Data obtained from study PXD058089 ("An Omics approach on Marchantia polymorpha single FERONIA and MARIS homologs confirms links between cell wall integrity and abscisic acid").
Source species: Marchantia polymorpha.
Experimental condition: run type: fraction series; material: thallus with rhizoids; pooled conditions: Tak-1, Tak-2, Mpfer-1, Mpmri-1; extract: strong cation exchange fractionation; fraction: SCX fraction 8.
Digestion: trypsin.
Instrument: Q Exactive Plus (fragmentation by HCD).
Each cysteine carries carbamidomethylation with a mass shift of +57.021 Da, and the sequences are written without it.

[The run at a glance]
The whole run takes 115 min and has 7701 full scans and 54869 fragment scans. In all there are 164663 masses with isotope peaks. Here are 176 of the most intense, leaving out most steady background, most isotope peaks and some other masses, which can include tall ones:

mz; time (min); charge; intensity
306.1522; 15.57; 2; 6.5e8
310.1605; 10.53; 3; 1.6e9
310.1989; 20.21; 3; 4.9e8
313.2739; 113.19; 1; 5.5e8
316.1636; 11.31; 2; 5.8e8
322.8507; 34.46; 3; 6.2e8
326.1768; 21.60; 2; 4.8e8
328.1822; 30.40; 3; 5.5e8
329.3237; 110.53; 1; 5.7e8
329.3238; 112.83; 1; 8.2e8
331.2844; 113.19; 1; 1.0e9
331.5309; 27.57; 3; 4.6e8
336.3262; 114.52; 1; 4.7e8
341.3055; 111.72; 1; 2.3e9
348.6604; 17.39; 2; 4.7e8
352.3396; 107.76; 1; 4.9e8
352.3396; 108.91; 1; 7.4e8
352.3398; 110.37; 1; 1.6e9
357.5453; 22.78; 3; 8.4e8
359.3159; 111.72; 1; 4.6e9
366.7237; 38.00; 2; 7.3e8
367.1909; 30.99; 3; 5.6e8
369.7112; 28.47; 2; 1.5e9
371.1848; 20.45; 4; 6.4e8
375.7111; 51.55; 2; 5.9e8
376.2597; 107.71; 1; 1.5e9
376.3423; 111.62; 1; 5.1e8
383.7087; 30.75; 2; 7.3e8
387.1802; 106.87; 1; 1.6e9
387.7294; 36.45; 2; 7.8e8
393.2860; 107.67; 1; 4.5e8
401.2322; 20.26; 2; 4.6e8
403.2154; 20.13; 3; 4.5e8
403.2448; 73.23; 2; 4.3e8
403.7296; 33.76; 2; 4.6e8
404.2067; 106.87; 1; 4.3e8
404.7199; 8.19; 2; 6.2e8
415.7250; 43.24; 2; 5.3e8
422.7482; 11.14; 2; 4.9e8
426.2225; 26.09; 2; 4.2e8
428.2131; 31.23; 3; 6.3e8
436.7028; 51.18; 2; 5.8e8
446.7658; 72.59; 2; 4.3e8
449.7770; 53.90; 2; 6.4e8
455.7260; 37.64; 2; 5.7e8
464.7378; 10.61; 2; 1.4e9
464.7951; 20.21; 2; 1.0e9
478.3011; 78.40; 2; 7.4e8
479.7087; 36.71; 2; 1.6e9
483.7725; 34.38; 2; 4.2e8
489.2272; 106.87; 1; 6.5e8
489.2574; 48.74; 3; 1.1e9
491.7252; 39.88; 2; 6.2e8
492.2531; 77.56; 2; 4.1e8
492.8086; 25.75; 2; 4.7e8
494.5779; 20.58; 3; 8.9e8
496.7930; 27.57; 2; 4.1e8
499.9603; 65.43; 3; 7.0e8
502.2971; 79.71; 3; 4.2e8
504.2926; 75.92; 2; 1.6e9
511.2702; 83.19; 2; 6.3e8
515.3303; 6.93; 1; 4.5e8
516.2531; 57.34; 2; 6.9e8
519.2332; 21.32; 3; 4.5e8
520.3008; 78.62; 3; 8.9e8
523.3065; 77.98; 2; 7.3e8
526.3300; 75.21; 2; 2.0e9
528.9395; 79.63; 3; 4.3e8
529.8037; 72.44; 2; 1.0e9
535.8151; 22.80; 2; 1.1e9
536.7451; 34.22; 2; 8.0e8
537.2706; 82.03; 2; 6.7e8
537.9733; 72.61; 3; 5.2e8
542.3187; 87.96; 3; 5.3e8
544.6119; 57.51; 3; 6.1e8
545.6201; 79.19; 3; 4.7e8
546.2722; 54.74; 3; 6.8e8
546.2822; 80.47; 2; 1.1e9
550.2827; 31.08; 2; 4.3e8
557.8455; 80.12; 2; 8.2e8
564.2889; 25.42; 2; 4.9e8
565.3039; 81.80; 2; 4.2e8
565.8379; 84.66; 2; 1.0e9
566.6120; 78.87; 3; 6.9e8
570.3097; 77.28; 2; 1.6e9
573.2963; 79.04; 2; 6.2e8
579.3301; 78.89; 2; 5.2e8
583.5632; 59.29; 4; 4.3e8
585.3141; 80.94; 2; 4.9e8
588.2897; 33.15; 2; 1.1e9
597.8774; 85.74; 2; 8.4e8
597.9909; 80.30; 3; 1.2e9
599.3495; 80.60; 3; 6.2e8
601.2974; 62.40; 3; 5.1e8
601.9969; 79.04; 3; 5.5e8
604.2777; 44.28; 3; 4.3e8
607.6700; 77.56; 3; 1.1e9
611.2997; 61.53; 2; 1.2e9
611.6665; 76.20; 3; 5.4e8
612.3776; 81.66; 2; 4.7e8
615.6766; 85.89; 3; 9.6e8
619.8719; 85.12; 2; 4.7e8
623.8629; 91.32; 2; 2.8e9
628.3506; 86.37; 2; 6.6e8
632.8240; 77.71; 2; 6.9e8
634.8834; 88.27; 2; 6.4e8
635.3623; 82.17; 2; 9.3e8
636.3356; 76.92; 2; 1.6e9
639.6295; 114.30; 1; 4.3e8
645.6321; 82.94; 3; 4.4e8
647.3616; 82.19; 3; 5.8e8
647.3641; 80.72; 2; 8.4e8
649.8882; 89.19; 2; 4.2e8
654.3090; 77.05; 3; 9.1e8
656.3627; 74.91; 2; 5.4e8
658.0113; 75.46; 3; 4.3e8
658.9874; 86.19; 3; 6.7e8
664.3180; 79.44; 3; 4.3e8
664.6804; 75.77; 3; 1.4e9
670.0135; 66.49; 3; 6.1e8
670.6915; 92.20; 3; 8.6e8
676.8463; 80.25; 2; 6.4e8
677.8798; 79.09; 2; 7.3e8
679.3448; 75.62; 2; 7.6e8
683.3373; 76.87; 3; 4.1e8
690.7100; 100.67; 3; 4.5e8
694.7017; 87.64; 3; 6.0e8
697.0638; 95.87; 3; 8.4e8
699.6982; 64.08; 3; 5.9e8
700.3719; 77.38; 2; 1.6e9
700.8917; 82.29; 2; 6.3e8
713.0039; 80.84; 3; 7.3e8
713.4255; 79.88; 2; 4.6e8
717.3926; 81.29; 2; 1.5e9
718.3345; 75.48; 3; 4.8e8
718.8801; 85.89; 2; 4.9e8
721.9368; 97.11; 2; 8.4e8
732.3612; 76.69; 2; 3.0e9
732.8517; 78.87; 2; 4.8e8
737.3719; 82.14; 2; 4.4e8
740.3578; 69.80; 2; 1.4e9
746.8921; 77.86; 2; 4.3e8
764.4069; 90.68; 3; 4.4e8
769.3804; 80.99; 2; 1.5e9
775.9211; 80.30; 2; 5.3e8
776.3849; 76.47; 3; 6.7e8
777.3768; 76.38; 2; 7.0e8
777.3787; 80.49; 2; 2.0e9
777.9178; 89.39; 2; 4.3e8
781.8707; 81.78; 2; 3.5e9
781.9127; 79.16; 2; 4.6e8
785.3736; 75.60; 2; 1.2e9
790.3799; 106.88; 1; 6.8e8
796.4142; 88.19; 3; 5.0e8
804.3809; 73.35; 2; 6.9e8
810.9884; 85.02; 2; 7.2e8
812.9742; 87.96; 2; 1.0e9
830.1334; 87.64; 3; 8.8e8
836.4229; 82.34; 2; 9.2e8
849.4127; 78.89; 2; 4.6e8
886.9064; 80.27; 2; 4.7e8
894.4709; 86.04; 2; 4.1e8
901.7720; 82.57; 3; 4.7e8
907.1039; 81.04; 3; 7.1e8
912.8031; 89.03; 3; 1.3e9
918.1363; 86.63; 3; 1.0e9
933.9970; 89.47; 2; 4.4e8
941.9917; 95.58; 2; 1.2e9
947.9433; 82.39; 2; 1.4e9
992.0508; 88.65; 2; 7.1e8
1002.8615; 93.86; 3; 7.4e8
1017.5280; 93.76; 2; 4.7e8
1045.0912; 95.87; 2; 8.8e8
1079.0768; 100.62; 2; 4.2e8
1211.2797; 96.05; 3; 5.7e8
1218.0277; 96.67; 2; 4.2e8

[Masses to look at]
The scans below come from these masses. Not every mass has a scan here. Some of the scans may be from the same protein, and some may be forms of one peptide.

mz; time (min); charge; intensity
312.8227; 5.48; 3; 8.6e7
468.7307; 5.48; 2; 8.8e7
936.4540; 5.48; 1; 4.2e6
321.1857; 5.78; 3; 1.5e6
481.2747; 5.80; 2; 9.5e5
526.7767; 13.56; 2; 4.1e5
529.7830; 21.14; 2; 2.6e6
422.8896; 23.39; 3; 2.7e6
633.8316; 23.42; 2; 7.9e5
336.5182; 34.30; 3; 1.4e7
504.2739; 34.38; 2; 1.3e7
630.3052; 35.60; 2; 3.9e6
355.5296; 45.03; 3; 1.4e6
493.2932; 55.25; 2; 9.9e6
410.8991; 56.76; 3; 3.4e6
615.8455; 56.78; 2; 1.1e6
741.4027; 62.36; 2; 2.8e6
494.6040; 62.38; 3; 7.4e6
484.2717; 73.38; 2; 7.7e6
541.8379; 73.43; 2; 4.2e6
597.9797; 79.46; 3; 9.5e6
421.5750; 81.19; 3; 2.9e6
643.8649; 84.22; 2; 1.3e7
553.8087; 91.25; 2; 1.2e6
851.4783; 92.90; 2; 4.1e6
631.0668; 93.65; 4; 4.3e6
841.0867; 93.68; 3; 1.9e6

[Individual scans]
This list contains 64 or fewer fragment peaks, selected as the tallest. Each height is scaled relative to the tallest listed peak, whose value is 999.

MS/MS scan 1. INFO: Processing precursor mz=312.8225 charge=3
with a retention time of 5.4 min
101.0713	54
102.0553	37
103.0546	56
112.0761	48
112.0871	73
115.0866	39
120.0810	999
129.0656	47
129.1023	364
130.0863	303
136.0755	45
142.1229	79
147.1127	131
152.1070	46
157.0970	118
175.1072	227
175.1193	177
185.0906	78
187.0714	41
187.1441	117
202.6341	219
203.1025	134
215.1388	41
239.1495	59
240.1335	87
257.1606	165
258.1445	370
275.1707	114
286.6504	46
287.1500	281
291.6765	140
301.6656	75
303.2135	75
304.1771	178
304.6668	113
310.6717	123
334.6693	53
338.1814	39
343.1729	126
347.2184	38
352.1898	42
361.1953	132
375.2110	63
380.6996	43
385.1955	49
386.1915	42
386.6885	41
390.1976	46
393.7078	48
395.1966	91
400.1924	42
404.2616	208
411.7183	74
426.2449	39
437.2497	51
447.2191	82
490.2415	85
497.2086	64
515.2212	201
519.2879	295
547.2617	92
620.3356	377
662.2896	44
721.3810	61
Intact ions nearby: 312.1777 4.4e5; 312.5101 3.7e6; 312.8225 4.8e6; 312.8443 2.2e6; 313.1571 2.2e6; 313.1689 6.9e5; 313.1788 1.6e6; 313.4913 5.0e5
Assignment: FRADGDQK - 99%
Source protein: Adenosine 5'-phosphosulfate reductase (AXG93_960s1440, A0A176VIG3)
Peak assignments: {"y1 +K": 147.1127, "y2 +Q": 275.1707, "y3 +D": 390.1976, "y4 +G": 447.2191, "y7++ +RAD": 395.1966, "b2 +FR": 304.1771, "b3 +A": 375.2110, "b4 +D": 490.2415, "b5 +G": 547.2617, "b6 +D": 662.2896, "y1-H2O": 129.1023, "y1-NH3": 130.0863, "y2-H2O": 257.1606, "y2-NH3": 258.1445, "y7-H2O++": 386.1915, "b2-NH3": 287.1500, "a3": 347.2184, "int. RAD": 343.1729, "int. RADG": 400.1924, "immonium Q": 101.0713, "immonium R-NH3": 112.0871, "immonium F": 120.0810}

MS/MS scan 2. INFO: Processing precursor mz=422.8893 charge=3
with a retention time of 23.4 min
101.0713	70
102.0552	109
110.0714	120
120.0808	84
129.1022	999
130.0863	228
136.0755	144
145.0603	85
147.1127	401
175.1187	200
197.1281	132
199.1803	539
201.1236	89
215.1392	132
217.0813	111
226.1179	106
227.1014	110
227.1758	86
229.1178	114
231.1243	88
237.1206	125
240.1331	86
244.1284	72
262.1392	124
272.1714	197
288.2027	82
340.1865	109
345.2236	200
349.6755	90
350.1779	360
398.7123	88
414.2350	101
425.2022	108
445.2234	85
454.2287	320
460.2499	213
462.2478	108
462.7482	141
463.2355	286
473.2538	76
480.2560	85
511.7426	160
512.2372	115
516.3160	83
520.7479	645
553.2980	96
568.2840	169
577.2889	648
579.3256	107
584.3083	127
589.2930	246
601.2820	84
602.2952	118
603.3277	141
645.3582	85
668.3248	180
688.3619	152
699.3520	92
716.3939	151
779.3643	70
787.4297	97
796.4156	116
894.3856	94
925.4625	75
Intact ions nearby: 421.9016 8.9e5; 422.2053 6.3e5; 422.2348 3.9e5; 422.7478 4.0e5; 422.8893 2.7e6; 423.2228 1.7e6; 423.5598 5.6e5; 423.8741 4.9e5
Assignment: LLDEKDKYDK - 99%
Source protein: Cullin family profile domain-containing protein (AXG93_1175s1200, A0A176VMM1)
Peak assignments: {"y1 +K": 147.1127, "y2 +D": 262.1392, "y3 +Y": 425.2022, "y4 +K": 553.2980, "y5 +D": 668.3248, "y6 +K": 796.4156, "y6++": 398.7123, "y7 +E": 925.4625, "y7++": 463.2355, "y8++ +D": 520.7479, "y9++ +L": 577.2889, "b2 +LL": 227.1758, "y1-H2O": 129.1022, "y1-NH3": 130.0863, "y2-H2O": 244.1284, "y7-H2O++": 454.2287, "y8-H2O++": 511.7426, "y8-NH3++": 512.2372, "y9-H2O++": 568.2840, "a2": 199.1803, "int. LD-CO": 201.1236, "int. LD": 229.1178, "immonium E": 102.0552, "immonium Y": 136.0755}

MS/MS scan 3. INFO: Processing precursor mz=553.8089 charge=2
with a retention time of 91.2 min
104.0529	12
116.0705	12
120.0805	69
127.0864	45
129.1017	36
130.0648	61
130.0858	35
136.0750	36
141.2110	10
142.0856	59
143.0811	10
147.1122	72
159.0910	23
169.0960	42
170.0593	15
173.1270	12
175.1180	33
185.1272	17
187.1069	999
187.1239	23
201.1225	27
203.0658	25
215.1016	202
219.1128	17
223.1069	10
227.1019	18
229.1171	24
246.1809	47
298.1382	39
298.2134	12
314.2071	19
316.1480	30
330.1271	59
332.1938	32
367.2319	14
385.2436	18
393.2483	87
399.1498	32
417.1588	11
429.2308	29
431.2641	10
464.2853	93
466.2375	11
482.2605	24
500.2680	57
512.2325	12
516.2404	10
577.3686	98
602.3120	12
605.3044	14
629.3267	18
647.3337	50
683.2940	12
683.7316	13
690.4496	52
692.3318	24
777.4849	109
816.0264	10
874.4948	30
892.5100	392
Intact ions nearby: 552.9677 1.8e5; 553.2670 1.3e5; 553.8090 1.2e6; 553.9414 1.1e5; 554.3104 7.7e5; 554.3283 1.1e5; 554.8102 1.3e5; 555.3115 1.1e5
Assignment: DVDSLLAFVK - 99%
Source protein: Adenosine 5'-phosphosulfate reductase (AXG93_960s1440, A0A176VIG3)
Peak assignments: {"y1 +K": 147.1122, "y2 +V": 246.1809, "y3 +F": 393.2483, "y4 +A": 464.2853, "y5 +L": 577.3686, "y6 +L": 690.4496, "y7 +S": 777.4849, "y8 +D": 892.5100, "b2 +DV": 215.1016, "b3 +D": 330.1271, "b4 +S": 417.1588, "y1-H2O": 129.1017, "y1-NH3": 130.0858, "y8-H2O": 874.4948, "b4-H2O": 399.1498, "b5-H2O": 512.2325, "a2": 187.1069, "int. SL-CO": 173.1270, "int. LA": 185.1272, "int. SL": 201.1225, "int. DS": 203.0658, "int. AF": 219.1128, "int. DSL-H2O": 298.1382, "int. LLA": 298.2134, "int. SLL": 314.2071, "int. DSL": 316.1480, "int. LAF": 332.1938, "int. SLLA": 385.2436, "int. DSLL": 429.2308, "int. LAFV": 431.2641, "immonium F": 120.0805}

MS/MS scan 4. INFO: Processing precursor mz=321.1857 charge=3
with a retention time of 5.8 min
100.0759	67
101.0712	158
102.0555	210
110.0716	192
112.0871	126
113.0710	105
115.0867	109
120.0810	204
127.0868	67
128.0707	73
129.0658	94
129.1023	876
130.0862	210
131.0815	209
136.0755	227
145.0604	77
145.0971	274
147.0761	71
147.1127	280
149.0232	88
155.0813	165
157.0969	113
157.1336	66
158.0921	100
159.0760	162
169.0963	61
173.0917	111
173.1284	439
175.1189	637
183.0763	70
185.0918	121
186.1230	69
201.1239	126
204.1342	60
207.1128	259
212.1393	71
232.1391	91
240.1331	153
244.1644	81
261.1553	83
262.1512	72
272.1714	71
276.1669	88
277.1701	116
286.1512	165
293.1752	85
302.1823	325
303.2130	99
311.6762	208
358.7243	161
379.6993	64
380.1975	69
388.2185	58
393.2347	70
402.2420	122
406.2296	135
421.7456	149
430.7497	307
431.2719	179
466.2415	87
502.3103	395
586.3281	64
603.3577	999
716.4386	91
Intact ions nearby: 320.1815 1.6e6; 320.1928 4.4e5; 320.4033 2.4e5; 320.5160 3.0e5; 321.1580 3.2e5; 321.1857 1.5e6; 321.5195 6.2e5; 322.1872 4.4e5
Assignment: TGSLTAQKR - 99%
Source protein: pectinesterase (AXG93_2587s1480, A0A176WSB1)
Peak assignments: {"y1 +R": 175.1189, "y2 +K": 303.2130, "y3 +Q": 431.2719, "y4 +A": 502.3103, "y5 +T": 603.3577, "y5++": 302.1823, "y6 +L": 716.4386, "y6++": 358.7243, "y7++ +S": 402.2420, "y8++ +G": 430.7497, "b2 +TG": 159.0760, "y1-NH3": 158.0921, "y5-NH3": 586.3281, "y5-H2O++": 293.1752, "y7-H2O++": 393.2347, "y8-H2O++": 421.7456, "a2": 131.0815, "immonium Q": 101.0712, "immonium R-NH3": 112.0871}

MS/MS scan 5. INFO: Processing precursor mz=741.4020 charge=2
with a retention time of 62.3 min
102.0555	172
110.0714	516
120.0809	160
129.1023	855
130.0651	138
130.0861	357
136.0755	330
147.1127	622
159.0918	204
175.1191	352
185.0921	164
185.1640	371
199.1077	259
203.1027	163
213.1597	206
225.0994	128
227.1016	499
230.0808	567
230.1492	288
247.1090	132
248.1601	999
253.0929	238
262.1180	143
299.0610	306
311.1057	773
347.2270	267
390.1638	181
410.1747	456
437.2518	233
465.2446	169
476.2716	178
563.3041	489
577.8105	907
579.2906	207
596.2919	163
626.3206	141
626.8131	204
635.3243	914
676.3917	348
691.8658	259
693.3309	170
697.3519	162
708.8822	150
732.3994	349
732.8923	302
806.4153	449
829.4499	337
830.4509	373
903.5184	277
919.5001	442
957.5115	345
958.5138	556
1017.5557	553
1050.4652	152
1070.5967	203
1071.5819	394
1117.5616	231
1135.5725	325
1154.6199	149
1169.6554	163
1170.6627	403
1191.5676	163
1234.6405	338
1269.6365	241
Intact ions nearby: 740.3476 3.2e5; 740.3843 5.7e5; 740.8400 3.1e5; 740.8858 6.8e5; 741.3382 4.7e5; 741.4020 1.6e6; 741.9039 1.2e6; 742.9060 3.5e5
Assignment: VLDHNNIISEVTK - 99%
Source protein: Cullin family profile domain-containing protein (AXG93_1175s1200, A0A176VMM1)
Peak assignments: {"y1 +K": 147.1127, "y2 +T": 248.1601, "y3 +V": 347.2270, "y4 +E": 476.2716, "y5 +S": 563.3041, "y6 +I": 676.3917, "y8 +NI": 903.5184, "y9 +N": 1017.5557, "y10 +H": 1154.6199, "y10++": 577.8105, "y11 +D": 1269.6365, "y11++": 635.3243, "y12++ +L": 691.8658, "b2 +VL": 213.1597, "b4 +DH": 465.2446, "b5 +N": 579.2906, "b6 +N": 693.3309, "b7 +I": 806.4153, "b8 +I": 919.5001, "b10 +SE": 1135.5725, "b11 +V": 1234.6405, "y1-H2O": 129.1023, "y1-NH3": 130.0861, "y2-H2O": 230.1492, "y11-H2O++": 626.3206, "y11-NH3++": 626.8131, "b10-H2O": 1117.5616, "a2": 185.1640, "a4": 437.2518, "precursor-H2O++": 732.3994, "precursor-NH3++": 732.8923, "int. DH-CO": 225.0994, "int. DH": 253.0929, "immonium E": 102.0555, "immonium H": 110.0714}
Probable second peptide in the scan: YM[+15.9949]VIQGEAGQVIR, charge 2, m/z 740.38; its peaks: y1 175.1191, b2 311.1057, b3 410.1747, y8 829.4499, y9 957.5115, y10 1070.5967, y11 1169.6554

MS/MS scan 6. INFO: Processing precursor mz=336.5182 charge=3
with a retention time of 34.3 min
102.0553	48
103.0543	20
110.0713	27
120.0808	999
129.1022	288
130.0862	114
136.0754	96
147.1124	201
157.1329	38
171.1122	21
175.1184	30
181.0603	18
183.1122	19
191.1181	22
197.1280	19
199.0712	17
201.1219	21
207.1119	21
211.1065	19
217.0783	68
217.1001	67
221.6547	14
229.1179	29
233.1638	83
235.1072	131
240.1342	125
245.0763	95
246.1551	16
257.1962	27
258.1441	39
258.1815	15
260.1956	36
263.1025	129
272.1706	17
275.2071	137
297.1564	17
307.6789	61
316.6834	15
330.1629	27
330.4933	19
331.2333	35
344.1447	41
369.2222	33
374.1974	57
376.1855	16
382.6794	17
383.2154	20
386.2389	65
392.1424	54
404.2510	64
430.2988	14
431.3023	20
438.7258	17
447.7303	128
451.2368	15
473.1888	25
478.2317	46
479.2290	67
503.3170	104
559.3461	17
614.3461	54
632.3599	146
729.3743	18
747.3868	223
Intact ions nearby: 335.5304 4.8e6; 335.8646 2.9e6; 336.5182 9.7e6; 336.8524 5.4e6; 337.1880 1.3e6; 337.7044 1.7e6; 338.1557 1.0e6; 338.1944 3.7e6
Assignment: LFDEVEKK - 99%
Source protein: Adenosine 5'-phosphosulfate reductase (AXG93_960s1440, A0A176VIG3)
Peak assignments: {"y1 +K": 147.1124, "y2 +K": 275.2071, "y3 +E": 404.2510, "y4 +V": 503.3170, "y5 +E": 632.3599, "y5++": 316.6834, "y6 +D": 747.3868, "y6++": 374.1974, "y7++ +F": 447.7303, "b3 +LFD": 376.1855, "y1-H2O": 129.1022, "y1-NH3": 130.0862, "y2-H2O": 257.1962, "y2-NH3": 258.1815, "y3-H2O": 386.2389, "y5-H2O": 614.3461, "y5-H2O++": 307.6789, "y6-H2O": 729.3743, "y7-H2O++": 438.7258, "a2": 233.1638, "int. EV-CO": 201.1219, "int. EV-H2O": 211.1065, "int. EV": 229.1179, "int. FD-CO": 235.1072, "int. EK-H2O": 240.1342, "int. DE": 245.0763, "int. EK": 258.1441, "int. FD": 263.1025, "int. DEV": 344.1447, "int. FDE": 392.1424, "int. DEVE": 473.1888, "immonium E": 102.0553, "immonium F": 120.0808}

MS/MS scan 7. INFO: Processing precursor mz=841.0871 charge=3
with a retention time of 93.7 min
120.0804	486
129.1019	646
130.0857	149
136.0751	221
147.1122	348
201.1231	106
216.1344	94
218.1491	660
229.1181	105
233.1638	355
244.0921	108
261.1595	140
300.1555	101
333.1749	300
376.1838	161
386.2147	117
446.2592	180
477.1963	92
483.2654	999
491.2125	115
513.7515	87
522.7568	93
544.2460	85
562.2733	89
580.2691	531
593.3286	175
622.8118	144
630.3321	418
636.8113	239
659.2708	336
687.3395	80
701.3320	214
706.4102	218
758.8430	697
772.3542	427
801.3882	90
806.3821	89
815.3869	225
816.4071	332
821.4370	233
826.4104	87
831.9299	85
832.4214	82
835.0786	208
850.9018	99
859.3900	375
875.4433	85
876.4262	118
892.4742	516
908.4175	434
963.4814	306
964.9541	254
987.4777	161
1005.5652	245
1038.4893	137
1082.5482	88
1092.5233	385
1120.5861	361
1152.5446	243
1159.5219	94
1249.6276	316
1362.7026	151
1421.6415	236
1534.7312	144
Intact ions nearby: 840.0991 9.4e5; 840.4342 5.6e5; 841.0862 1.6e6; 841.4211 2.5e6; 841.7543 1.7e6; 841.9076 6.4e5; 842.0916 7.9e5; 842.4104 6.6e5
Assignment: TNGRDDISKGDLEDIADLFLDAK - 99%
Source protein: RuvB-like helicase (AXG93_2646s1170, A0A176W4Q7)
Peak assignments: {"y1 +K": 147.1122, "y2 +A": 218.1491, "y3 +D": 333.1749, "y4 +L": 446.2592, "y5 +F": 593.3286, "y6 +L": 706.4102, "y7 +D": 821.4370, "y8 +A": 892.4742, "y9 +I": 1005.5652, "y10 +D": 1120.5861, "y11 +E": 1249.6276, "y12 +L": 1362.7026, "y15++ +KGD": 831.9299, "y16++ +S": 875.4433, "b5": 544.2460, "b6 +D": 659.2708, "b7 +I": 772.3542, "b8 +S": 859.3900, "b9 +K": 987.4777, "b10++ +G": 522.7568, "b11 +D": 1159.5219, "b11++": 580.2691, "b12++ +L": 636.8113, "b13++ +E": 701.3320, "b14++ +D": 758.8430, "b15++ +I": 815.3869, "b16++ +A": 850.9018, "b17++ +D": 908.4175, "b18++ +L": 964.9541, "b19++ +F": 1038.4893, "b21++ +LD": 1152.5446, "y1-H2O": 129.1019, "y1-NH3": 130.0857, "y2-NH3": 201.1231, "b10-H2O++": 513.7515, "b15-H2O++": 806.3821, "precursor-H2O+++": 835.0786, "int. SK": 216.1344, "int. DI": 229.1181, "int. DIA": 300.1555, "immonium F": 120.0804}
Probable second peptide in the scan: FIDDVEFWFPPGGR, charge 2, m/z 841.40; its peaks: b2 261.1595, b3 376.1838, y4 386.2147, y5 483.2654, b4 491.2125, y6 630.3321, y7 816.4071, y8 963.4814, y9 1092.5233, y12 1421.6415, y13 1534.7312

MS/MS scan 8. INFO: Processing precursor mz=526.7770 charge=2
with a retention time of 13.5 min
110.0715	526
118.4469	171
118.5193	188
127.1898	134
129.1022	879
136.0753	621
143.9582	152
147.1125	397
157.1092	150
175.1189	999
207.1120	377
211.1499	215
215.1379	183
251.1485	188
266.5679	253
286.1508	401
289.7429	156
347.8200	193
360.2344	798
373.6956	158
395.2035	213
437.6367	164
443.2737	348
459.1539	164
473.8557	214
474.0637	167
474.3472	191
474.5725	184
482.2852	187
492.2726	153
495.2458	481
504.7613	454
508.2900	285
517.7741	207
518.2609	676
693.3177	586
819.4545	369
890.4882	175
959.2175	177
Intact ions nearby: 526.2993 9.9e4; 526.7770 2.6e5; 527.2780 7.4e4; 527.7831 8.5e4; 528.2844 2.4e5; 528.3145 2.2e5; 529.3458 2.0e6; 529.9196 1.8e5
Assignment: not identified

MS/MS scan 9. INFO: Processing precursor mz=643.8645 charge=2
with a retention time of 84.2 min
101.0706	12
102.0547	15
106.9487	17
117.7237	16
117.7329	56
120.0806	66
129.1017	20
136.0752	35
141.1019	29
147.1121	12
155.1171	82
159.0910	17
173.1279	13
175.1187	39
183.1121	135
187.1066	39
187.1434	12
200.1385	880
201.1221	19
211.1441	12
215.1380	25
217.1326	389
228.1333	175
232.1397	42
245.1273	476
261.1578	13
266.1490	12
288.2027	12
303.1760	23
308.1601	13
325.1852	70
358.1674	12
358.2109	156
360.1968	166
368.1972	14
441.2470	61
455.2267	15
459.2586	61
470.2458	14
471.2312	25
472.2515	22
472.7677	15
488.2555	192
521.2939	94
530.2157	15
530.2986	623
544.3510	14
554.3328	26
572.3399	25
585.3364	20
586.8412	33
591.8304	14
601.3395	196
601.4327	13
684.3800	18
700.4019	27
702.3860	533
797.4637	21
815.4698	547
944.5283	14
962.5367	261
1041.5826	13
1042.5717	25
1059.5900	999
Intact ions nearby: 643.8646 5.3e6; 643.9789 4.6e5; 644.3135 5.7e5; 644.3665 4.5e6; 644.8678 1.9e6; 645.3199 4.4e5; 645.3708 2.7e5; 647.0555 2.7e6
Assignment: NLPFLTLQGAGR - 99%
Source protein: pectinesterase (AXG93_2587s1480, A0A176WSB1)
Peak assignments: {"y1 +R": 175.1187, "y2 +G": 232.1397, "y3 +A": 303.1760, "y4 +G": 360.1968, "y5 +Q": 488.2555, "y6 +L": 601.3395, "y7 +T": 702.3860, "y8 +L": 815.4698, "y9 +F": 962.5367, "y10 +P": 1059.5900, "y10++": 530.2986, "y11++ +L": 586.8412, "b2 +NL": 228.1333, "b3 +P": 325.1852, "b4 +F": 472.2515, "b5 +L": 585.3364, "y5-NH3": 471.2312, "y7-H2O": 684.3800, "y8-H2O": 797.4637, "y9-H2O": 944.5283, "y9-H2O++": 472.7677, "y10-H2O": 1041.5826, "y10-NH3": 1042.5717, "y10-H2O++": 521.2939, "b3-NH3": 308.1601, "b4-NH3": 455.2267, "a2": 200.1385, "int. LT-CO": 187.1434, "int. LP": 211.1441, "int. LT": 215.1380, "int. PF-CO": 217.1326, "int. PF": 245.1273, "int. FL": 261.1578, "int. LPF": 358.2109, "int. PFLT": 459.2586, "int. PFLTL": 572.3399, "int. PFLTLQ": 700.4019, "immonium Q": 101.0706, "immonium F": 120.0806}

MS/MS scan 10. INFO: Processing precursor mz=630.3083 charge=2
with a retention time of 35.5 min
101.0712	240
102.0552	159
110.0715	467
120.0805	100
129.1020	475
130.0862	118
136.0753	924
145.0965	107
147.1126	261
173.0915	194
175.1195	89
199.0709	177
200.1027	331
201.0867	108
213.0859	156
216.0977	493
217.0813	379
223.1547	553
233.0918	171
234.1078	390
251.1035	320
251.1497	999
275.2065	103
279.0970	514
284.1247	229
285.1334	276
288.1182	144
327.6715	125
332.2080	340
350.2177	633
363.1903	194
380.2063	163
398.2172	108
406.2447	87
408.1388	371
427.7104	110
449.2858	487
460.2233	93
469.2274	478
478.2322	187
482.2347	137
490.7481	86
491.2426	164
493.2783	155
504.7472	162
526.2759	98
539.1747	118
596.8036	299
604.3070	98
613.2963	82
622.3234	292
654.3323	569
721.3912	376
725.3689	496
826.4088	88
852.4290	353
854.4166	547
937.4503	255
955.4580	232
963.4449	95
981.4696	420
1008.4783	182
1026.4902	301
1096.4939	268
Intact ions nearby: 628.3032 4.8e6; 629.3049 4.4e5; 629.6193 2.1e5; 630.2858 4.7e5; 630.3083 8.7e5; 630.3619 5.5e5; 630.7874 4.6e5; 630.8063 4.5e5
Assignment: HFLAGQAETAQS - 90%
Source protein: Pentacotripeptide-repeat region of PRORP domain-containing protein (AXG93_731s1110, A0A176VNS6)
Peak assignments: {"y2 +QS": 234.1078, "b2 +HF": 285.1334, "b3 +L": 398.2172, "b5 +AG": 526.2759, "b6 +Q": 654.3323, "b6++": 327.6715, "b7 +A": 725.3689, "b7++": 363.1903, "b8 +E": 854.4166, "b8++": 427.7104, "b9 +T": 955.4580, "b9++": 478.2322, "b10 +A": 1026.4902, "y2-H2O": 216.0977, "y2-NH3": 217.0813, "y3-NH3": 288.1182, "b3-H2O": 380.2063, "b9-H2O": 937.4503, "b9-H2O++": 469.2274, "b10-H2O": 1008.4783, "b10-H2O++": 504.7472, "immonium Q": 101.0712, "immonium E": 102.0552, "immonium H": 110.0715, "immonium F": 120.0805}

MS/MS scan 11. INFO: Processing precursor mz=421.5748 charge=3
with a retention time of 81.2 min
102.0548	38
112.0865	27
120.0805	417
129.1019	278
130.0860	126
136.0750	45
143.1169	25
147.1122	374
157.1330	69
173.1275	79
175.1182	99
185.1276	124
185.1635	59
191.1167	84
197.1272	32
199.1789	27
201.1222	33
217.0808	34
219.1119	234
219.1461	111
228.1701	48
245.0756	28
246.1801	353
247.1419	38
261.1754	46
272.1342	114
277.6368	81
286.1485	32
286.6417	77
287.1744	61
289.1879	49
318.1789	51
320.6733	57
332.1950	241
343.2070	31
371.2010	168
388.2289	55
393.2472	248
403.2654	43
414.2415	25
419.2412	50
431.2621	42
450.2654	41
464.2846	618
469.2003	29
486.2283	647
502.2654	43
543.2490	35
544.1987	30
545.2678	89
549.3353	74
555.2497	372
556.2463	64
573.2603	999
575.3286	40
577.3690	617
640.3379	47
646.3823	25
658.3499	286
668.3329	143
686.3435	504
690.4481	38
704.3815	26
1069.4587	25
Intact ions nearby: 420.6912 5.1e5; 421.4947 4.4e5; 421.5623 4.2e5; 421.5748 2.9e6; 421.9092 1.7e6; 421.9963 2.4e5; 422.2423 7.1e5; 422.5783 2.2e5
Relative to scan 3, this peptide measures about 156.10 Da heavier. Shared peaks include that scan's y1, y2, y3, y4, y5 and y6. Moved by the same mass: that scan's b2 to 371.2010 (b3 here), b3 to 486.2283 (b4 here), b4 to 573.2603 (b5 here).
Assignment: RDVDSLLAFVK - 99%
Source protein: Adenosine 5'-phosphosulfate reductase (AXG93_960s1440, A0A176VIG3)
Peak assignments: {"y1 +K": 147.1122, "y2 +V": 246.1801, "y3 +F": 393.2472, "y3++": 197.1272, "y4 +A": 464.2846, "y5 +L": 577.3690, "y5++": 289.1879, "y6 +L": 690.4481, "b2 +RD": 272.1342, "b3 +V": 371.2010, "b4 +D": 486.2283, "b5 +S": 573.2603, "b6 +L": 686.3435, "y1-H2O": 129.1019, "y1-NH3": 130.0860, "y2-H2O": 228.1701, "b4-NH3": 469.2003, "b5-H2O": 555.2497, "b6-H2O": 668.3329, "a3": 343.2070, "a5": 545.2678, "a6": 658.3499, "int. LA-CO": 157.1330, "int. SL-CO": 173.1275, "int. LA": 185.1276, "int. AF-CO": 191.1167, "int. SL": 201.1222, "int. AF": 219.1119, "int. FV-CO": 219.1461, "int. FV": 247.1419, "int. AFV": 318.1789, "int. LAF": 332.1950, "int. LAFV": 431.2621, "immonium R-NH3": 112.0865, "immonium F": 120.0805}

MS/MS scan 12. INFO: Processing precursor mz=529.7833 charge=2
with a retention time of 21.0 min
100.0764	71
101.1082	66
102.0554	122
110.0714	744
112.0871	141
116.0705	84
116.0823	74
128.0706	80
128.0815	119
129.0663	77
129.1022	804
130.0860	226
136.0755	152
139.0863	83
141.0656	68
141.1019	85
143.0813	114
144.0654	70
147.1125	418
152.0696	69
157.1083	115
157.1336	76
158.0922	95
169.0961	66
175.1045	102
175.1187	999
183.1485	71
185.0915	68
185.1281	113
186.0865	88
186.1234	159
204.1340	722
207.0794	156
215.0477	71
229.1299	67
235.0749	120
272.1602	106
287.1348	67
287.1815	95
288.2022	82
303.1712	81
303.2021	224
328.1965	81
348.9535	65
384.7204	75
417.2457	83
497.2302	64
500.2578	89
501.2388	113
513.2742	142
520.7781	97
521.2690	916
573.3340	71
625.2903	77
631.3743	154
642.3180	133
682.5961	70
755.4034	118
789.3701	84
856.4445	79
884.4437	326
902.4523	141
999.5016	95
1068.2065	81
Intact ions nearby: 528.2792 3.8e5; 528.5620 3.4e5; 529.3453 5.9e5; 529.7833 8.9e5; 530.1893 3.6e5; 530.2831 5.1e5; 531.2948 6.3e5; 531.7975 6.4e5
Assignment: RLNEEIER - 95%
Source protein: Cullin family profile domain-containing protein (AXG93_1175s1200, A0A176VMM1)
Peak assignments: {"y1 +R": 175.1187, "y3 +IE": 417.2457, "y6 +NEE": 789.3701, "y7 +L": 902.4523, "b4": 513.2742, "b5 +E": 642.3180, "b6 +I": 755.4034, "b7 +E": 884.4437, "y1-H2O": 157.1083, "y1-NH3": 158.0922, "y2-NH3": 287.1348, "b5-NH3": 625.2903, "a7": 856.4445, "precursor-H2O++": 520.7781, "precursor-NH3++": 521.2690, "immonium E": 102.0554, "immonium R-NH3": 112.0871}

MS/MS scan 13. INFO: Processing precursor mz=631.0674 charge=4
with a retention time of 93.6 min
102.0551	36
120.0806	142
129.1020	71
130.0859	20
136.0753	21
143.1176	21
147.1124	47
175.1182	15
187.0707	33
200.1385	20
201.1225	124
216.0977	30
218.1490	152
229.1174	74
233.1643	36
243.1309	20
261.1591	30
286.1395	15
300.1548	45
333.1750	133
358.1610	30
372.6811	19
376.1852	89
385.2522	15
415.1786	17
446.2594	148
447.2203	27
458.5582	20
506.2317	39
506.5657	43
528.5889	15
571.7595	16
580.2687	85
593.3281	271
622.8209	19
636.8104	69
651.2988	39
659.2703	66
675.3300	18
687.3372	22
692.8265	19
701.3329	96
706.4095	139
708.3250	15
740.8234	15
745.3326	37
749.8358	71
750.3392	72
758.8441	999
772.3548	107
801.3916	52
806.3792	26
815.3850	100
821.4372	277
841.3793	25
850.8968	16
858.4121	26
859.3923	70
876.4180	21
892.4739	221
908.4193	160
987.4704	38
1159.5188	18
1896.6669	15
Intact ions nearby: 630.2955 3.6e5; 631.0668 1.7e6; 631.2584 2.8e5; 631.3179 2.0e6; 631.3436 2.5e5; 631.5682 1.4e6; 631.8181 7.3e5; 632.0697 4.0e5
Same neutral mass as scan 7, in a different charge state and at about the same time. Shared peaks include that scan's y1, y2, y3, y4, y5, y6, y7 and y8.
Assignment: TNGRDDISKGDLEDIADLFLDAK - 99%
Source protein: RuvB-like helicase (AXG93_2646s1170, A0A176W4Q7)
Peak assignments: {"y1 +K": 147.1124, "y2 +A": 218.1490, "y3 +D": 333.1750, "y4 +L": 446.2594, "y5 +F": 593.3281, "y6 +L": 706.4095, "y7 +D": 821.4372, "y8 +A": 892.4739, "b2 +TN": 216.0977, "b6": 659.2703, "b7 +I": 772.3548, "b8 +S": 859.3923, "b11 +KGD": 1159.5188, "b11++": 580.2687, "b12++ +L": 636.8104, "b13++ +E": 701.3329, "b14++ +D": 758.8441, "b14+++": 506.2317, "b15++ +I": 815.3850, "b16++ +A": 850.8968, "b17++ +D": 908.4193, "y1-H2O": 129.1020, "y1-NH3": 130.0859, "y2-H2O": 200.1385, "y2-NH3": 201.1225, "b8-H2O": 841.3793, "b11-NH3++": 571.7595, "b14-H2O++": 749.8358, "b15-H2O++": 806.3792, "int. AD": 187.0707, "int. DI": 229.1174, "int. LF-CO": 233.1643, "int. LE": 243.1309, "int. LF": 261.1591, "int. GDL": 286.1395, "int. DIA": 300.1548, "int. DLE": 358.1610, "int. DLF": 376.1852, "int. GDLE": 415.1786, "int. ADLF": 447.2203, "immonium E": 102.0551, "immonium F": 120.0806, "b14+++ isotope": 506.5657, "b14-H2O++ isotope": 750.3392}

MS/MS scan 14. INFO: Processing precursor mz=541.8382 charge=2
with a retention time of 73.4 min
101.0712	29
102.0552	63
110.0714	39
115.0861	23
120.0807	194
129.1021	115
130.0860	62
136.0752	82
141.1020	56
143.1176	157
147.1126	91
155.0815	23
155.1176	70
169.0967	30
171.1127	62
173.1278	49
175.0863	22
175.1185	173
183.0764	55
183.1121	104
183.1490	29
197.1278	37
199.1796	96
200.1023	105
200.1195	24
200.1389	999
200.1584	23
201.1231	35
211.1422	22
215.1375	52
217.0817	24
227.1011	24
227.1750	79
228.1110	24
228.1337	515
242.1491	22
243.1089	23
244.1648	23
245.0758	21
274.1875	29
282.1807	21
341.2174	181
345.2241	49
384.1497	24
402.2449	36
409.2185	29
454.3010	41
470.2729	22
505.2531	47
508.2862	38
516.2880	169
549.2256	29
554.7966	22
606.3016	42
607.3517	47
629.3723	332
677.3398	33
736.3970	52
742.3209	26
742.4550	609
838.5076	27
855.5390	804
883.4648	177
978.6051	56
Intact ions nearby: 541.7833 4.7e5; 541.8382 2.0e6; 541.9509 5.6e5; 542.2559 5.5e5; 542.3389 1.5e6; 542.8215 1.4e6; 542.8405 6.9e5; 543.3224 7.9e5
Assignment: NIILLNQVR - 90%
Peak assignments: {"y1 +R": 175.1185, "y2 +V": 274.1875, "y3 +Q": 402.2449, "y4 +N": 516.2880, "y5 +L": 629.3723, "y6 +L": 742.4550, "y7 +I": 855.5390, "b2 +NI": 228.1337, "b3 +I": 341.2174, "b4 +L": 454.3010, "y7-NH3": 838.5076, "a2": 200.1389, "int. II-CO": 199.1796, "int. II": 227.1750, "int. NQ": 243.1089, "immonium Q": 101.0712}

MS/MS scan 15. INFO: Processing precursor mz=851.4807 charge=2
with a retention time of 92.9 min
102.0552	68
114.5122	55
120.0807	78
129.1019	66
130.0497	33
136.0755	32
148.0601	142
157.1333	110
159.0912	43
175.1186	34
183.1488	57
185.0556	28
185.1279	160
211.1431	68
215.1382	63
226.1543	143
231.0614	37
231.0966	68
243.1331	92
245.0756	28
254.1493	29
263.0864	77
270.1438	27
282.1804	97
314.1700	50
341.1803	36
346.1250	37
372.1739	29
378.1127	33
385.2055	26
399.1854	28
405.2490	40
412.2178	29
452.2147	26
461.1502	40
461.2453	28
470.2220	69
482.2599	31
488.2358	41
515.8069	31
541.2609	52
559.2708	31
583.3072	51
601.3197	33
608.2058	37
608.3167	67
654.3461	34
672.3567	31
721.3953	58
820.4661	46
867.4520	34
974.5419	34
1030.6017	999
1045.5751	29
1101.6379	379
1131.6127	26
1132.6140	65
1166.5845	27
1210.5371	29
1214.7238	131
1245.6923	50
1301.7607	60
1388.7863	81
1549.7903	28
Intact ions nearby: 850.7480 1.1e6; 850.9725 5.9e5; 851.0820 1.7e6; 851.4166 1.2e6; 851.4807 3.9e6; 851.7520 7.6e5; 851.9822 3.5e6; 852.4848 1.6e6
Assignment: ALESSLAPIVIFATNR - 99%
Source protein: RuvB-like helicase (AXG93_2646s1170, A0A176W4Q7)
Peak assignments: {"y1 +R": 175.1186, "y4 +ATN": 461.2453, "y5 +F": 608.3167, "y6 +I": 721.3953, "y7 +V": 820.4661, "y9 +PI": 1030.6017, "y9++": 515.8069, "y10 +A": 1101.6379, "y11 +L": 1214.7238, "y12 +S": 1301.7607, "y13 +S": 1388.7863, "b2 +AL": 185.1279, "b3 +E": 314.1700, "b5 +SS": 488.2358, "b6 +L": 601.3197, "b7 +A": 672.3567, "b5-H2O": 470.2220, "b6-H2O": 583.3072, "b7-H2O": 654.3461, "a2": 157.1333, "int. PI-CO": 183.1488, "int. PI": 211.1431, "int. LE-CO": 215.1382, "int. LE": 243.1331, "int. LAP": 282.1804, "immonium E": 102.0552, "immonium F": 120.0807}

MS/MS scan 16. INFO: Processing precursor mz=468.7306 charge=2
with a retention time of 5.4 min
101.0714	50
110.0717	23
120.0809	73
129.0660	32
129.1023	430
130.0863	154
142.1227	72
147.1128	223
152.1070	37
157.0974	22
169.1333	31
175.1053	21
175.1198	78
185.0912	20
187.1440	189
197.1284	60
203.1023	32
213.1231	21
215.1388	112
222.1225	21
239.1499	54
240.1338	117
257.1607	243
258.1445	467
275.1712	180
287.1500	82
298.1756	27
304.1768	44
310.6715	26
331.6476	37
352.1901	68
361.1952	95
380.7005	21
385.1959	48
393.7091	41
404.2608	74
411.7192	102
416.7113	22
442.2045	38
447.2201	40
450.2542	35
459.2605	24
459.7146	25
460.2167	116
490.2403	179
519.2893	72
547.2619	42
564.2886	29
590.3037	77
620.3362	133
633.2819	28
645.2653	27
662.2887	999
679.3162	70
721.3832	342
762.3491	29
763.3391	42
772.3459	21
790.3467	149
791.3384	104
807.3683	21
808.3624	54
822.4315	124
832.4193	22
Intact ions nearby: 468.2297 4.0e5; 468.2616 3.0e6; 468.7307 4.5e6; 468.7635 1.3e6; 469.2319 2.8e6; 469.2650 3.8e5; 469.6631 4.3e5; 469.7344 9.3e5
The same neutral mass as scan 1, in a different charge state and at about the same time. Recurring here: that scan's b2, b4, b5, b6, y1, y2 and y4.
Assignment: FRADGDQK - 99%
Source protein: Adenosine 5'-phosphosulfate reductase (AXG93_960s1440, A0A176VIG3)
Peak assignments: {"y1 +K": 147.1128, "y2 +Q": 275.1712, "y4 +GD": 447.2201, "y6 +AD": 633.2819, "b2 +FR": 304.1768, "b4 +AD": 490.2403, "b5 +G": 547.2619, "b6 +D": 662.2887, "b6++": 331.6476, "b7 +Q": 790.3467, "y1-H2O": 129.1023, "y1-NH3": 130.0863, "y2-H2O": 257.1607, "y2-NH3": 258.1445, "b2-NH3": 287.1500, "b6-NH3": 645.2653, "a7": 762.3491, "precursor-NH3++": 460.2167, "immonium Q": 101.0714, "immonium F": 120.0809}
Probable second peptide in the scan: LTTTDTKR, charge 2, m/z 468.26; its peaks: y1 175.1198, b2 215.1388, y3 404.2608, y4 519.2893, y5 620.3362, y6 721.3832, y7 822.4315

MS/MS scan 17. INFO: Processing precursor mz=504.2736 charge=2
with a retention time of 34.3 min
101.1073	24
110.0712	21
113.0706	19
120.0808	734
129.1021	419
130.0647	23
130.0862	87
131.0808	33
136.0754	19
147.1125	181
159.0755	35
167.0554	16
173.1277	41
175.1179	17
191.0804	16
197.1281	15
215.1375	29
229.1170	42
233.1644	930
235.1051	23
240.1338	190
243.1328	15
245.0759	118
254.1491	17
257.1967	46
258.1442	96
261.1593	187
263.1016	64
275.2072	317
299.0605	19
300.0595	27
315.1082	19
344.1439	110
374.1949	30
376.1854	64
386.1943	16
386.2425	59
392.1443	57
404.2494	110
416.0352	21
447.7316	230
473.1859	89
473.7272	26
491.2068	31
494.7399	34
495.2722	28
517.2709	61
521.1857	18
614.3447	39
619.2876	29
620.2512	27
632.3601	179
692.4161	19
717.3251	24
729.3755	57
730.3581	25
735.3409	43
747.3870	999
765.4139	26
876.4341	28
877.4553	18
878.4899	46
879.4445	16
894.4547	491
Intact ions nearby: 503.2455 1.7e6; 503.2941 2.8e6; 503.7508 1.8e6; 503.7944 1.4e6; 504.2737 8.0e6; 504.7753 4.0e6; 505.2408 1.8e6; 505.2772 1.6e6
Same neutral mass as scan 6, in a different charge state and at about the same time. The peaks in common include that scan's b3, y1, y2, y3, y5, y6, y6++ and y7++.
Assignment: LFDEVEKK - 99%
Source protein: Adenosine 5'-phosphosulfate reductase (AXG93_960s1440, A0A176VIG3)
Peak assignments: {"y1 +K": 147.1125, "y2 +K": 275.2072, "y3 +E": 404.2494, "y5 +EV": 632.3601, "y6 +D": 747.3870, "y6++": 374.1949, "y7 +F": 894.4547, "y7++": 447.7316, "b2 +LF": 261.1593, "b3 +D": 376.1854, "y1-H2O": 129.1021, "y1-NH3": 130.0862, "y2-H2O": 257.1967, "y3-H2O": 386.2425, "y5-H2O": 614.3447, "y6-H2O": 729.3755, "y6-NH3": 730.3581, "a2": 233.1644, "precursor-H2O++": 495.2722, "int. EV": 229.1170, "int. FD-CO": 235.1051, "int. EK-H2O": 240.1338, "int. DE": 245.0759, "int. EK": 258.1442, "int. FD": 263.1016, "int. DEV": 344.1439, "int. FDE": 392.1443, "int. DEVE": 473.1859, "immonium K": 101.1073, "immonium F": 120.0808}

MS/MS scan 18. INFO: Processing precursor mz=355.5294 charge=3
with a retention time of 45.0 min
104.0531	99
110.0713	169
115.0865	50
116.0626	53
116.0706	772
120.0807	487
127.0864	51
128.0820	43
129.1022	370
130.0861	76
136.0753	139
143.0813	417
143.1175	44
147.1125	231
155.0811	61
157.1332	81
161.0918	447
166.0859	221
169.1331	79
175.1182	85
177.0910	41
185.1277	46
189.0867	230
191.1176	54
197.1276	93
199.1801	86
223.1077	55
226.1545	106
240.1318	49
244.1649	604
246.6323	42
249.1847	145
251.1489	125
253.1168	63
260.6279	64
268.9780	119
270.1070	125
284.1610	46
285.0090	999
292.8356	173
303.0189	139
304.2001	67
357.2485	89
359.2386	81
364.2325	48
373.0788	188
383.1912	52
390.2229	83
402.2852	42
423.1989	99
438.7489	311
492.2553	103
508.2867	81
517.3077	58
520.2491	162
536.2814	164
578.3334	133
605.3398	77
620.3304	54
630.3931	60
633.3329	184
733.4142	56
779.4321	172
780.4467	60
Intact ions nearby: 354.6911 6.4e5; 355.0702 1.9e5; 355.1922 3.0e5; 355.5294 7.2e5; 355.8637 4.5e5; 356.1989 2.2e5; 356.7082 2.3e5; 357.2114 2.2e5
Assignment: STPGDLHLPK - 99%
Source protein: Pentacotripeptide-repeat region of PRORP domain-containing protein (AXG93_731s1110, A0A176VNS6)
Peak assignments: {"y1 +K": 147.1125, "y2 +P": 244.1649, "y3 +L": 357.2485, "y5++ +LH": 304.2001, "y7 +GD": 779.4321, "y7++": 390.2229, "y8++ +P": 438.7489, "y8+++": 292.8356, "b2 +ST": 189.0867, "y1-H2O": 129.1022, "y1-NH3": 130.0861, "y2-H2O": 226.1545, "a2": 161.0918, "int. PGD": 270.1070, "int. LHL": 364.2325, "int. PGDL": 383.1912, "int. GDLH": 423.1989, "int. PGDLH": 520.2491, "int. PGDLHL": 633.3329, "immonium H": 110.0713}

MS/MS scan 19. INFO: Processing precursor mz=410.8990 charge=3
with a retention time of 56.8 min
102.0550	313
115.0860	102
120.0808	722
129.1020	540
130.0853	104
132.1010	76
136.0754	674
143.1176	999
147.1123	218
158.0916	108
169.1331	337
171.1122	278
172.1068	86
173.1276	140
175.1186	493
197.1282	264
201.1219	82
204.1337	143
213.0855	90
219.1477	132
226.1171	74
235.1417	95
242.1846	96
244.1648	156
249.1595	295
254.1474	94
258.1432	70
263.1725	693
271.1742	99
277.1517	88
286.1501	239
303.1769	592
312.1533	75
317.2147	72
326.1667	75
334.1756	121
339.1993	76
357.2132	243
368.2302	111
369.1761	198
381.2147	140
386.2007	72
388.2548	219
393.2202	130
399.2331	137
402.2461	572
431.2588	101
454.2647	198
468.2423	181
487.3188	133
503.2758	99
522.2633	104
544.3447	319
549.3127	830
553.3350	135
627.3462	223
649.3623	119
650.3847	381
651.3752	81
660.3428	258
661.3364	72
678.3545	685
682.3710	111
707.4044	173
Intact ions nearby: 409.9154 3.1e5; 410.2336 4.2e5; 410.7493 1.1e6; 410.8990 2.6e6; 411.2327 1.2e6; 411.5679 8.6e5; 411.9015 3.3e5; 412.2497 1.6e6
Assignment: LKDPVEFVQR - 99%
Source protein: Cullin family profile domain-containing protein (AXG93_1175s1200, A0A176VMM1)
Peak assignments: {"y1 +R": 175.1186, "y2 +Q": 303.1769, "y3 +V": 402.2461, "y4 +F": 549.3127, "y5 +E": 678.3545, "b2 +LK": 242.1846, "b3 +D": 357.2132, "b4 +P": 454.2647, "b5 +V": 553.3350, "b6 +E": 682.3710, "y1-NH3": 158.0916, "y2-NH3": 286.1501, "y5-H2O": 660.3428, "y5-NH3": 661.3364, "b3-H2O": 339.1993, "int. DPV": 312.1533, "immonium E": 102.0550, "immonium F": 120.0808}

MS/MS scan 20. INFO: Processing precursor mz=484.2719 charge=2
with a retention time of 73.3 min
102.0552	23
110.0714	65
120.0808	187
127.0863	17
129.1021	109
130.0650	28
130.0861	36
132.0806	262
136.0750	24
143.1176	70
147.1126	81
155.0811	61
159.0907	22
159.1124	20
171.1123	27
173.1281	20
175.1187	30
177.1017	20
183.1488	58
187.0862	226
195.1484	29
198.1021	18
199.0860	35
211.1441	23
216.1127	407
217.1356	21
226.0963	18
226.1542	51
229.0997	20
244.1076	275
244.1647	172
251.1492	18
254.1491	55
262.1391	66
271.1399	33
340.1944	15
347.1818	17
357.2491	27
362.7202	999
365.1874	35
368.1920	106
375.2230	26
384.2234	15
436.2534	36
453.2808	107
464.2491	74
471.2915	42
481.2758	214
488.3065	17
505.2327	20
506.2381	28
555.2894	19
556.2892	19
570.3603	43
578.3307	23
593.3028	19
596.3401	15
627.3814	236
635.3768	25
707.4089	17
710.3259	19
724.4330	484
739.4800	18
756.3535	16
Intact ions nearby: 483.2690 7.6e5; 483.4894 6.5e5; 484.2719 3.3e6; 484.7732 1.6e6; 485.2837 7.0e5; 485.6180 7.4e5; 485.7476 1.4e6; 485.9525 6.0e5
Assignment: GWPGVNLPK - 99%
Source protein: Uncharacterized protein (MARPO_0026s0006, A0A2R6XAK9)
Peak assignments: {"y1 +K": 147.1126, "y2 +P": 244.1647, "y3 +L": 357.2491, "y4 +N": 471.2915, "y5 +V": 570.3603, "y6 +G": 627.3814, "y7 +P": 724.4330, "y7++": 362.7202, "b2 +GW": 244.1076, "y1-H2O": 129.1021, "y1-NH3": 130.0861, "y2-H2O": 226.1542, "y4-H2O": 453.2808, "y7-NH3": 707.4089, "b2-H2O": 226.0963, "a2": 216.1127, "int. PG-CO": 127.0863, "int. PG": 155.0811, "int. LP-CO": 183.1488, "int. LP": 211.1441, "int. PGV": 254.1491, "int. GVN": 271.1399, "int. PGVN": 368.1920, "int. GVNL": 384.2234, "int. PGVNL": 481.2758, "int. PGVNLP": 578.3307, "immonium W": 159.0907}

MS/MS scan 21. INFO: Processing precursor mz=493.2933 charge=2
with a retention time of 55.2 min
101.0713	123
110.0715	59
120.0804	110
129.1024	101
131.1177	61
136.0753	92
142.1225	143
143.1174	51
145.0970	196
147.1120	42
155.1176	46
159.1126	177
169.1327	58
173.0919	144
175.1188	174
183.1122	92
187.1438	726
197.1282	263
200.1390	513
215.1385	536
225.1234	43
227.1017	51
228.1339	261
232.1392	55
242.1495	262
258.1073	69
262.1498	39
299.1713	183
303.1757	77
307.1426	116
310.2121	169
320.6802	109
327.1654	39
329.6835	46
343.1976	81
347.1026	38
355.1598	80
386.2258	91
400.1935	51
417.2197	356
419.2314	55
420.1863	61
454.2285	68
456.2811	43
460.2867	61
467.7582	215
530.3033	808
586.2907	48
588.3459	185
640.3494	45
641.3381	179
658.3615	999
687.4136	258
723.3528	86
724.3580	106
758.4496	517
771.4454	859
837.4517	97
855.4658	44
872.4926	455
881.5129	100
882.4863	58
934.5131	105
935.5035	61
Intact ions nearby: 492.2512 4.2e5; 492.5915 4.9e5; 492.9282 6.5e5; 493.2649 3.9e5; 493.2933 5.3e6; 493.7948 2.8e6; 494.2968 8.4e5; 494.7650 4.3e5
Assignment: ITIQINAGR - 99%
Source protein: pectinesterase (AXG93_2587s1480, A0A176WSB1)
Peak assignments: {"y1 +R": 175.1188, "y2 +G": 232.1392, "y3 +A": 303.1757, "y4 +N": 417.2197, "y5 +I": 530.3033, "y6 +Q": 658.3615, "y6++": 329.6835, "y7 +I": 771.4454, "y7++": 386.2258, "y8 +T": 872.4926, "b2 +IT": 215.1385, "b4 +IQ": 456.2811, "y4-NH3": 400.1935, "y6-NH3": 641.3381, "y8-NH3": 855.4658, "b2-H2O": 197.1282, "b3-H2O": 310.2121, "a2": 187.1438, "int. IN-CO": 200.1390, "int. IN": 228.1339, "int. IQ": 242.1495, "int. INA": 299.1713, "int. TIQ": 343.1976, "immonium Q": 101.0713}

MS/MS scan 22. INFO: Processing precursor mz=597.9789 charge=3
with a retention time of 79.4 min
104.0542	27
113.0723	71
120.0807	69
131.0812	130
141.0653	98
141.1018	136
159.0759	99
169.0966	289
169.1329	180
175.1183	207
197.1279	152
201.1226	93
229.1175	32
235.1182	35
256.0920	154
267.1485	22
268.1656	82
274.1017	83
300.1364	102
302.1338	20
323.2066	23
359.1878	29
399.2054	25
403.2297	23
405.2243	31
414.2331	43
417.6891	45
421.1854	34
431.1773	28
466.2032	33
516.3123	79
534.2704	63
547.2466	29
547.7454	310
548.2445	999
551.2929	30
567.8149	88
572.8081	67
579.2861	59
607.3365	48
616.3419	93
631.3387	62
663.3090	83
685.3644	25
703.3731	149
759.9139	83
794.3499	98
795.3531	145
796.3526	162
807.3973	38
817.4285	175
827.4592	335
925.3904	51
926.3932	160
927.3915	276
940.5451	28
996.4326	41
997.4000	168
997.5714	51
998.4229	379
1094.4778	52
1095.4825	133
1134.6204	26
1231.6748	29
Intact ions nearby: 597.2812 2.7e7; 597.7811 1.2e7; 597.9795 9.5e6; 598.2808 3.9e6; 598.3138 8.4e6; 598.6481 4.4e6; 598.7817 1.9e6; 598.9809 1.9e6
Assignment: GTDISSPHGIPVDLLDR - 99%
Source protein: RuvB-like helicase (AXG93_2646s1170, A0A176W4Q7)
Peak assignments: {"y1 +R": 175.1183, "y3 +LD": 403.2297, "y4 +L": 516.3123, "y5 +D": 631.3387, "y7 +PV": 827.4592, "y7++": 414.2331, "y8 +I": 940.5451, "y9 +G": 997.5714, "y10 +H": 1134.6204, "y10++": 567.8149, "y11 +P": 1231.6748, "y11++": 616.3419, "y13++ +SS": 703.3731, "y14++ +I": 759.9139, "y15++ +D": 817.4285, "b2 +GT": 159.0759, "b3 +D": 274.1017, "b8": 795.3531, "y7-H2O++": 405.2243, "y11-H2O++": 607.3365, "b2-H2O": 141.0653, "b3-H2O": 256.0920, "b9-H2O++": 417.6891, "a2": 131.0812}
Probable second peptide in the scan: VPAMMELMDR, charge 2, m/z 596.78; its peaks: b2 197.1279, b3 268.1656, b4 399.2054, y3 421.1854, y4 534.2704, y5 663.3090, y6 794.3499, y7 925.3904, y8 996.4326

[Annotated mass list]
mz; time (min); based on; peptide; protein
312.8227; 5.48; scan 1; FRADGDQK; Adenosine 5'-phosphosulfate reductase (A0A176VIG3)
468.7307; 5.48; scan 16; FRADGDQK; Adenosine 5'-phosphosulfate reductase (A0A176VIG3)
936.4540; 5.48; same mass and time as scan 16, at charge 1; FRADGDQK; Adenosine 5'-phosphosulfate reductase (A0A176VIG3)
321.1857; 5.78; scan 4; TGSLTAQKR; pectinesterase (A0A176WSB1)
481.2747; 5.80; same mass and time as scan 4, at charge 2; TGSLTAQKR; pectinesterase (A0A176WSB1)
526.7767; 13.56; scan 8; unknown; -
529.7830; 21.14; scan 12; RLNEEIER; Cullin family profile domain-containing protein (A0A176VMM1)
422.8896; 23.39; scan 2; LLDEKDKYDK; Cullin family profile domain-containing protein (A0A176VMM1)
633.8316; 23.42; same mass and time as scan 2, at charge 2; LLDEKDKYDK; Cullin family profile domain-containing protein (A0A176VMM1)
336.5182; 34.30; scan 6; LFDEVEKK; Adenosine 5'-phosphosulfate reductase (A0A176VIG3)
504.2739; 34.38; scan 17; LFDEVEKK; Adenosine 5'-phosphosulfate reductase (A0A176VIG3)
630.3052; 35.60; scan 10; HFLAGQAETAQS; Pentacotripeptide-repeat region of PRORP domain-containing protein (A0A176VNS6)
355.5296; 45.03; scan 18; STPGDLHLPK; Pentacotripeptide-repeat region of PRORP domain-containing protein (A0A176VNS6)
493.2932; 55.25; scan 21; ITIQINAGR; pectinesterase (A0A176WSB1)
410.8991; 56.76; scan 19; LKDPVEFVQR; Cullin family profile domain-containing protein (A0A176VMM1)
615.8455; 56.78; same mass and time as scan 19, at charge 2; LKDPVEFVQR; Cullin family profile domain-containing protein (A0A176VMM1)
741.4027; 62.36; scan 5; VLDHNNIISEVTK; Cullin family profile domain-containing protein (A0A176VMM1)
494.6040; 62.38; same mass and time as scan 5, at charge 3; VLDHNNIISEVTK; Cullin family profile domain-containing protein (A0A176VMM1)
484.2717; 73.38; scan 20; GWPGVNLPK; Uncharacterized protein (A0A2R6XAK9)
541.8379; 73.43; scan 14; NIILLNQVR; -
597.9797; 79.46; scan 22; GTDISSPHGIPVDLLDR; RuvB-like helicase (A0A176W4Q7)
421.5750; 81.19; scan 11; RDVDSLLAFVK; Adenosine 5'-phosphosulfate reductase (A0A176VIG3)
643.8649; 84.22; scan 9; NLPFLTLQGAGR; pectinesterase (A0A176WSB1)
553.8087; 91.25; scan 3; DVDSLLAFVK; Adenosine 5'-phosphosulfate reductase (A0A176VIG3)
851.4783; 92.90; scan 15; ALESSLAPIVIFATNR; RuvB-like helicase (A0A176W4Q7)
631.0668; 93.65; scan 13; TNGRDDISKGDLEDIADLFLDAK; RuvB-like helicase (A0A176W4Q7)
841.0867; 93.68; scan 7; TNGRDDISKGDLEDIADLFLDAK; RuvB-like helicase (A0A176W4Q7)

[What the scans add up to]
- Scans 1, 3, 6, 11, 16 and 17: 4 peptides of Adenosine 5'-phosphosulfate reductase (AXG93_960s1440, A0A176VIG3). These scans cover residues 135-142, 385-392 and 425-435 of its 438 residues.
- Scans 2, 5, 12 and 19: 4 peptides of Cullin family profile domain-containing protein (AXG93_1175s1200, A0A176VMM1). These scans cover residues 231-238, 326-345 and 689-701 of its 741 residues.
- Scans 4, 9 and 21: 3 peptides of pectinesterase (AXG93_2587s1480, A0A176WSB1). These scans cover residues 122-130, 140-151 and 269-277 of its 384 residues.
- Scans 7, 13, 15 and 22: 3 peptides of RuvB-like helicase (AXG93_2646s1170, A0A176W4Q7). These scans cover residues 318-333, 340-356 and 418-440 of its 456 residues.
- Scans 10 and 18: 2 peptides of Pentacotripeptide-repeat region of PRORP domain-containing protein (AXG93_731s1110, A0A176VNS6). These scans cover residues 246-255 and 833-844 of its 844 residues.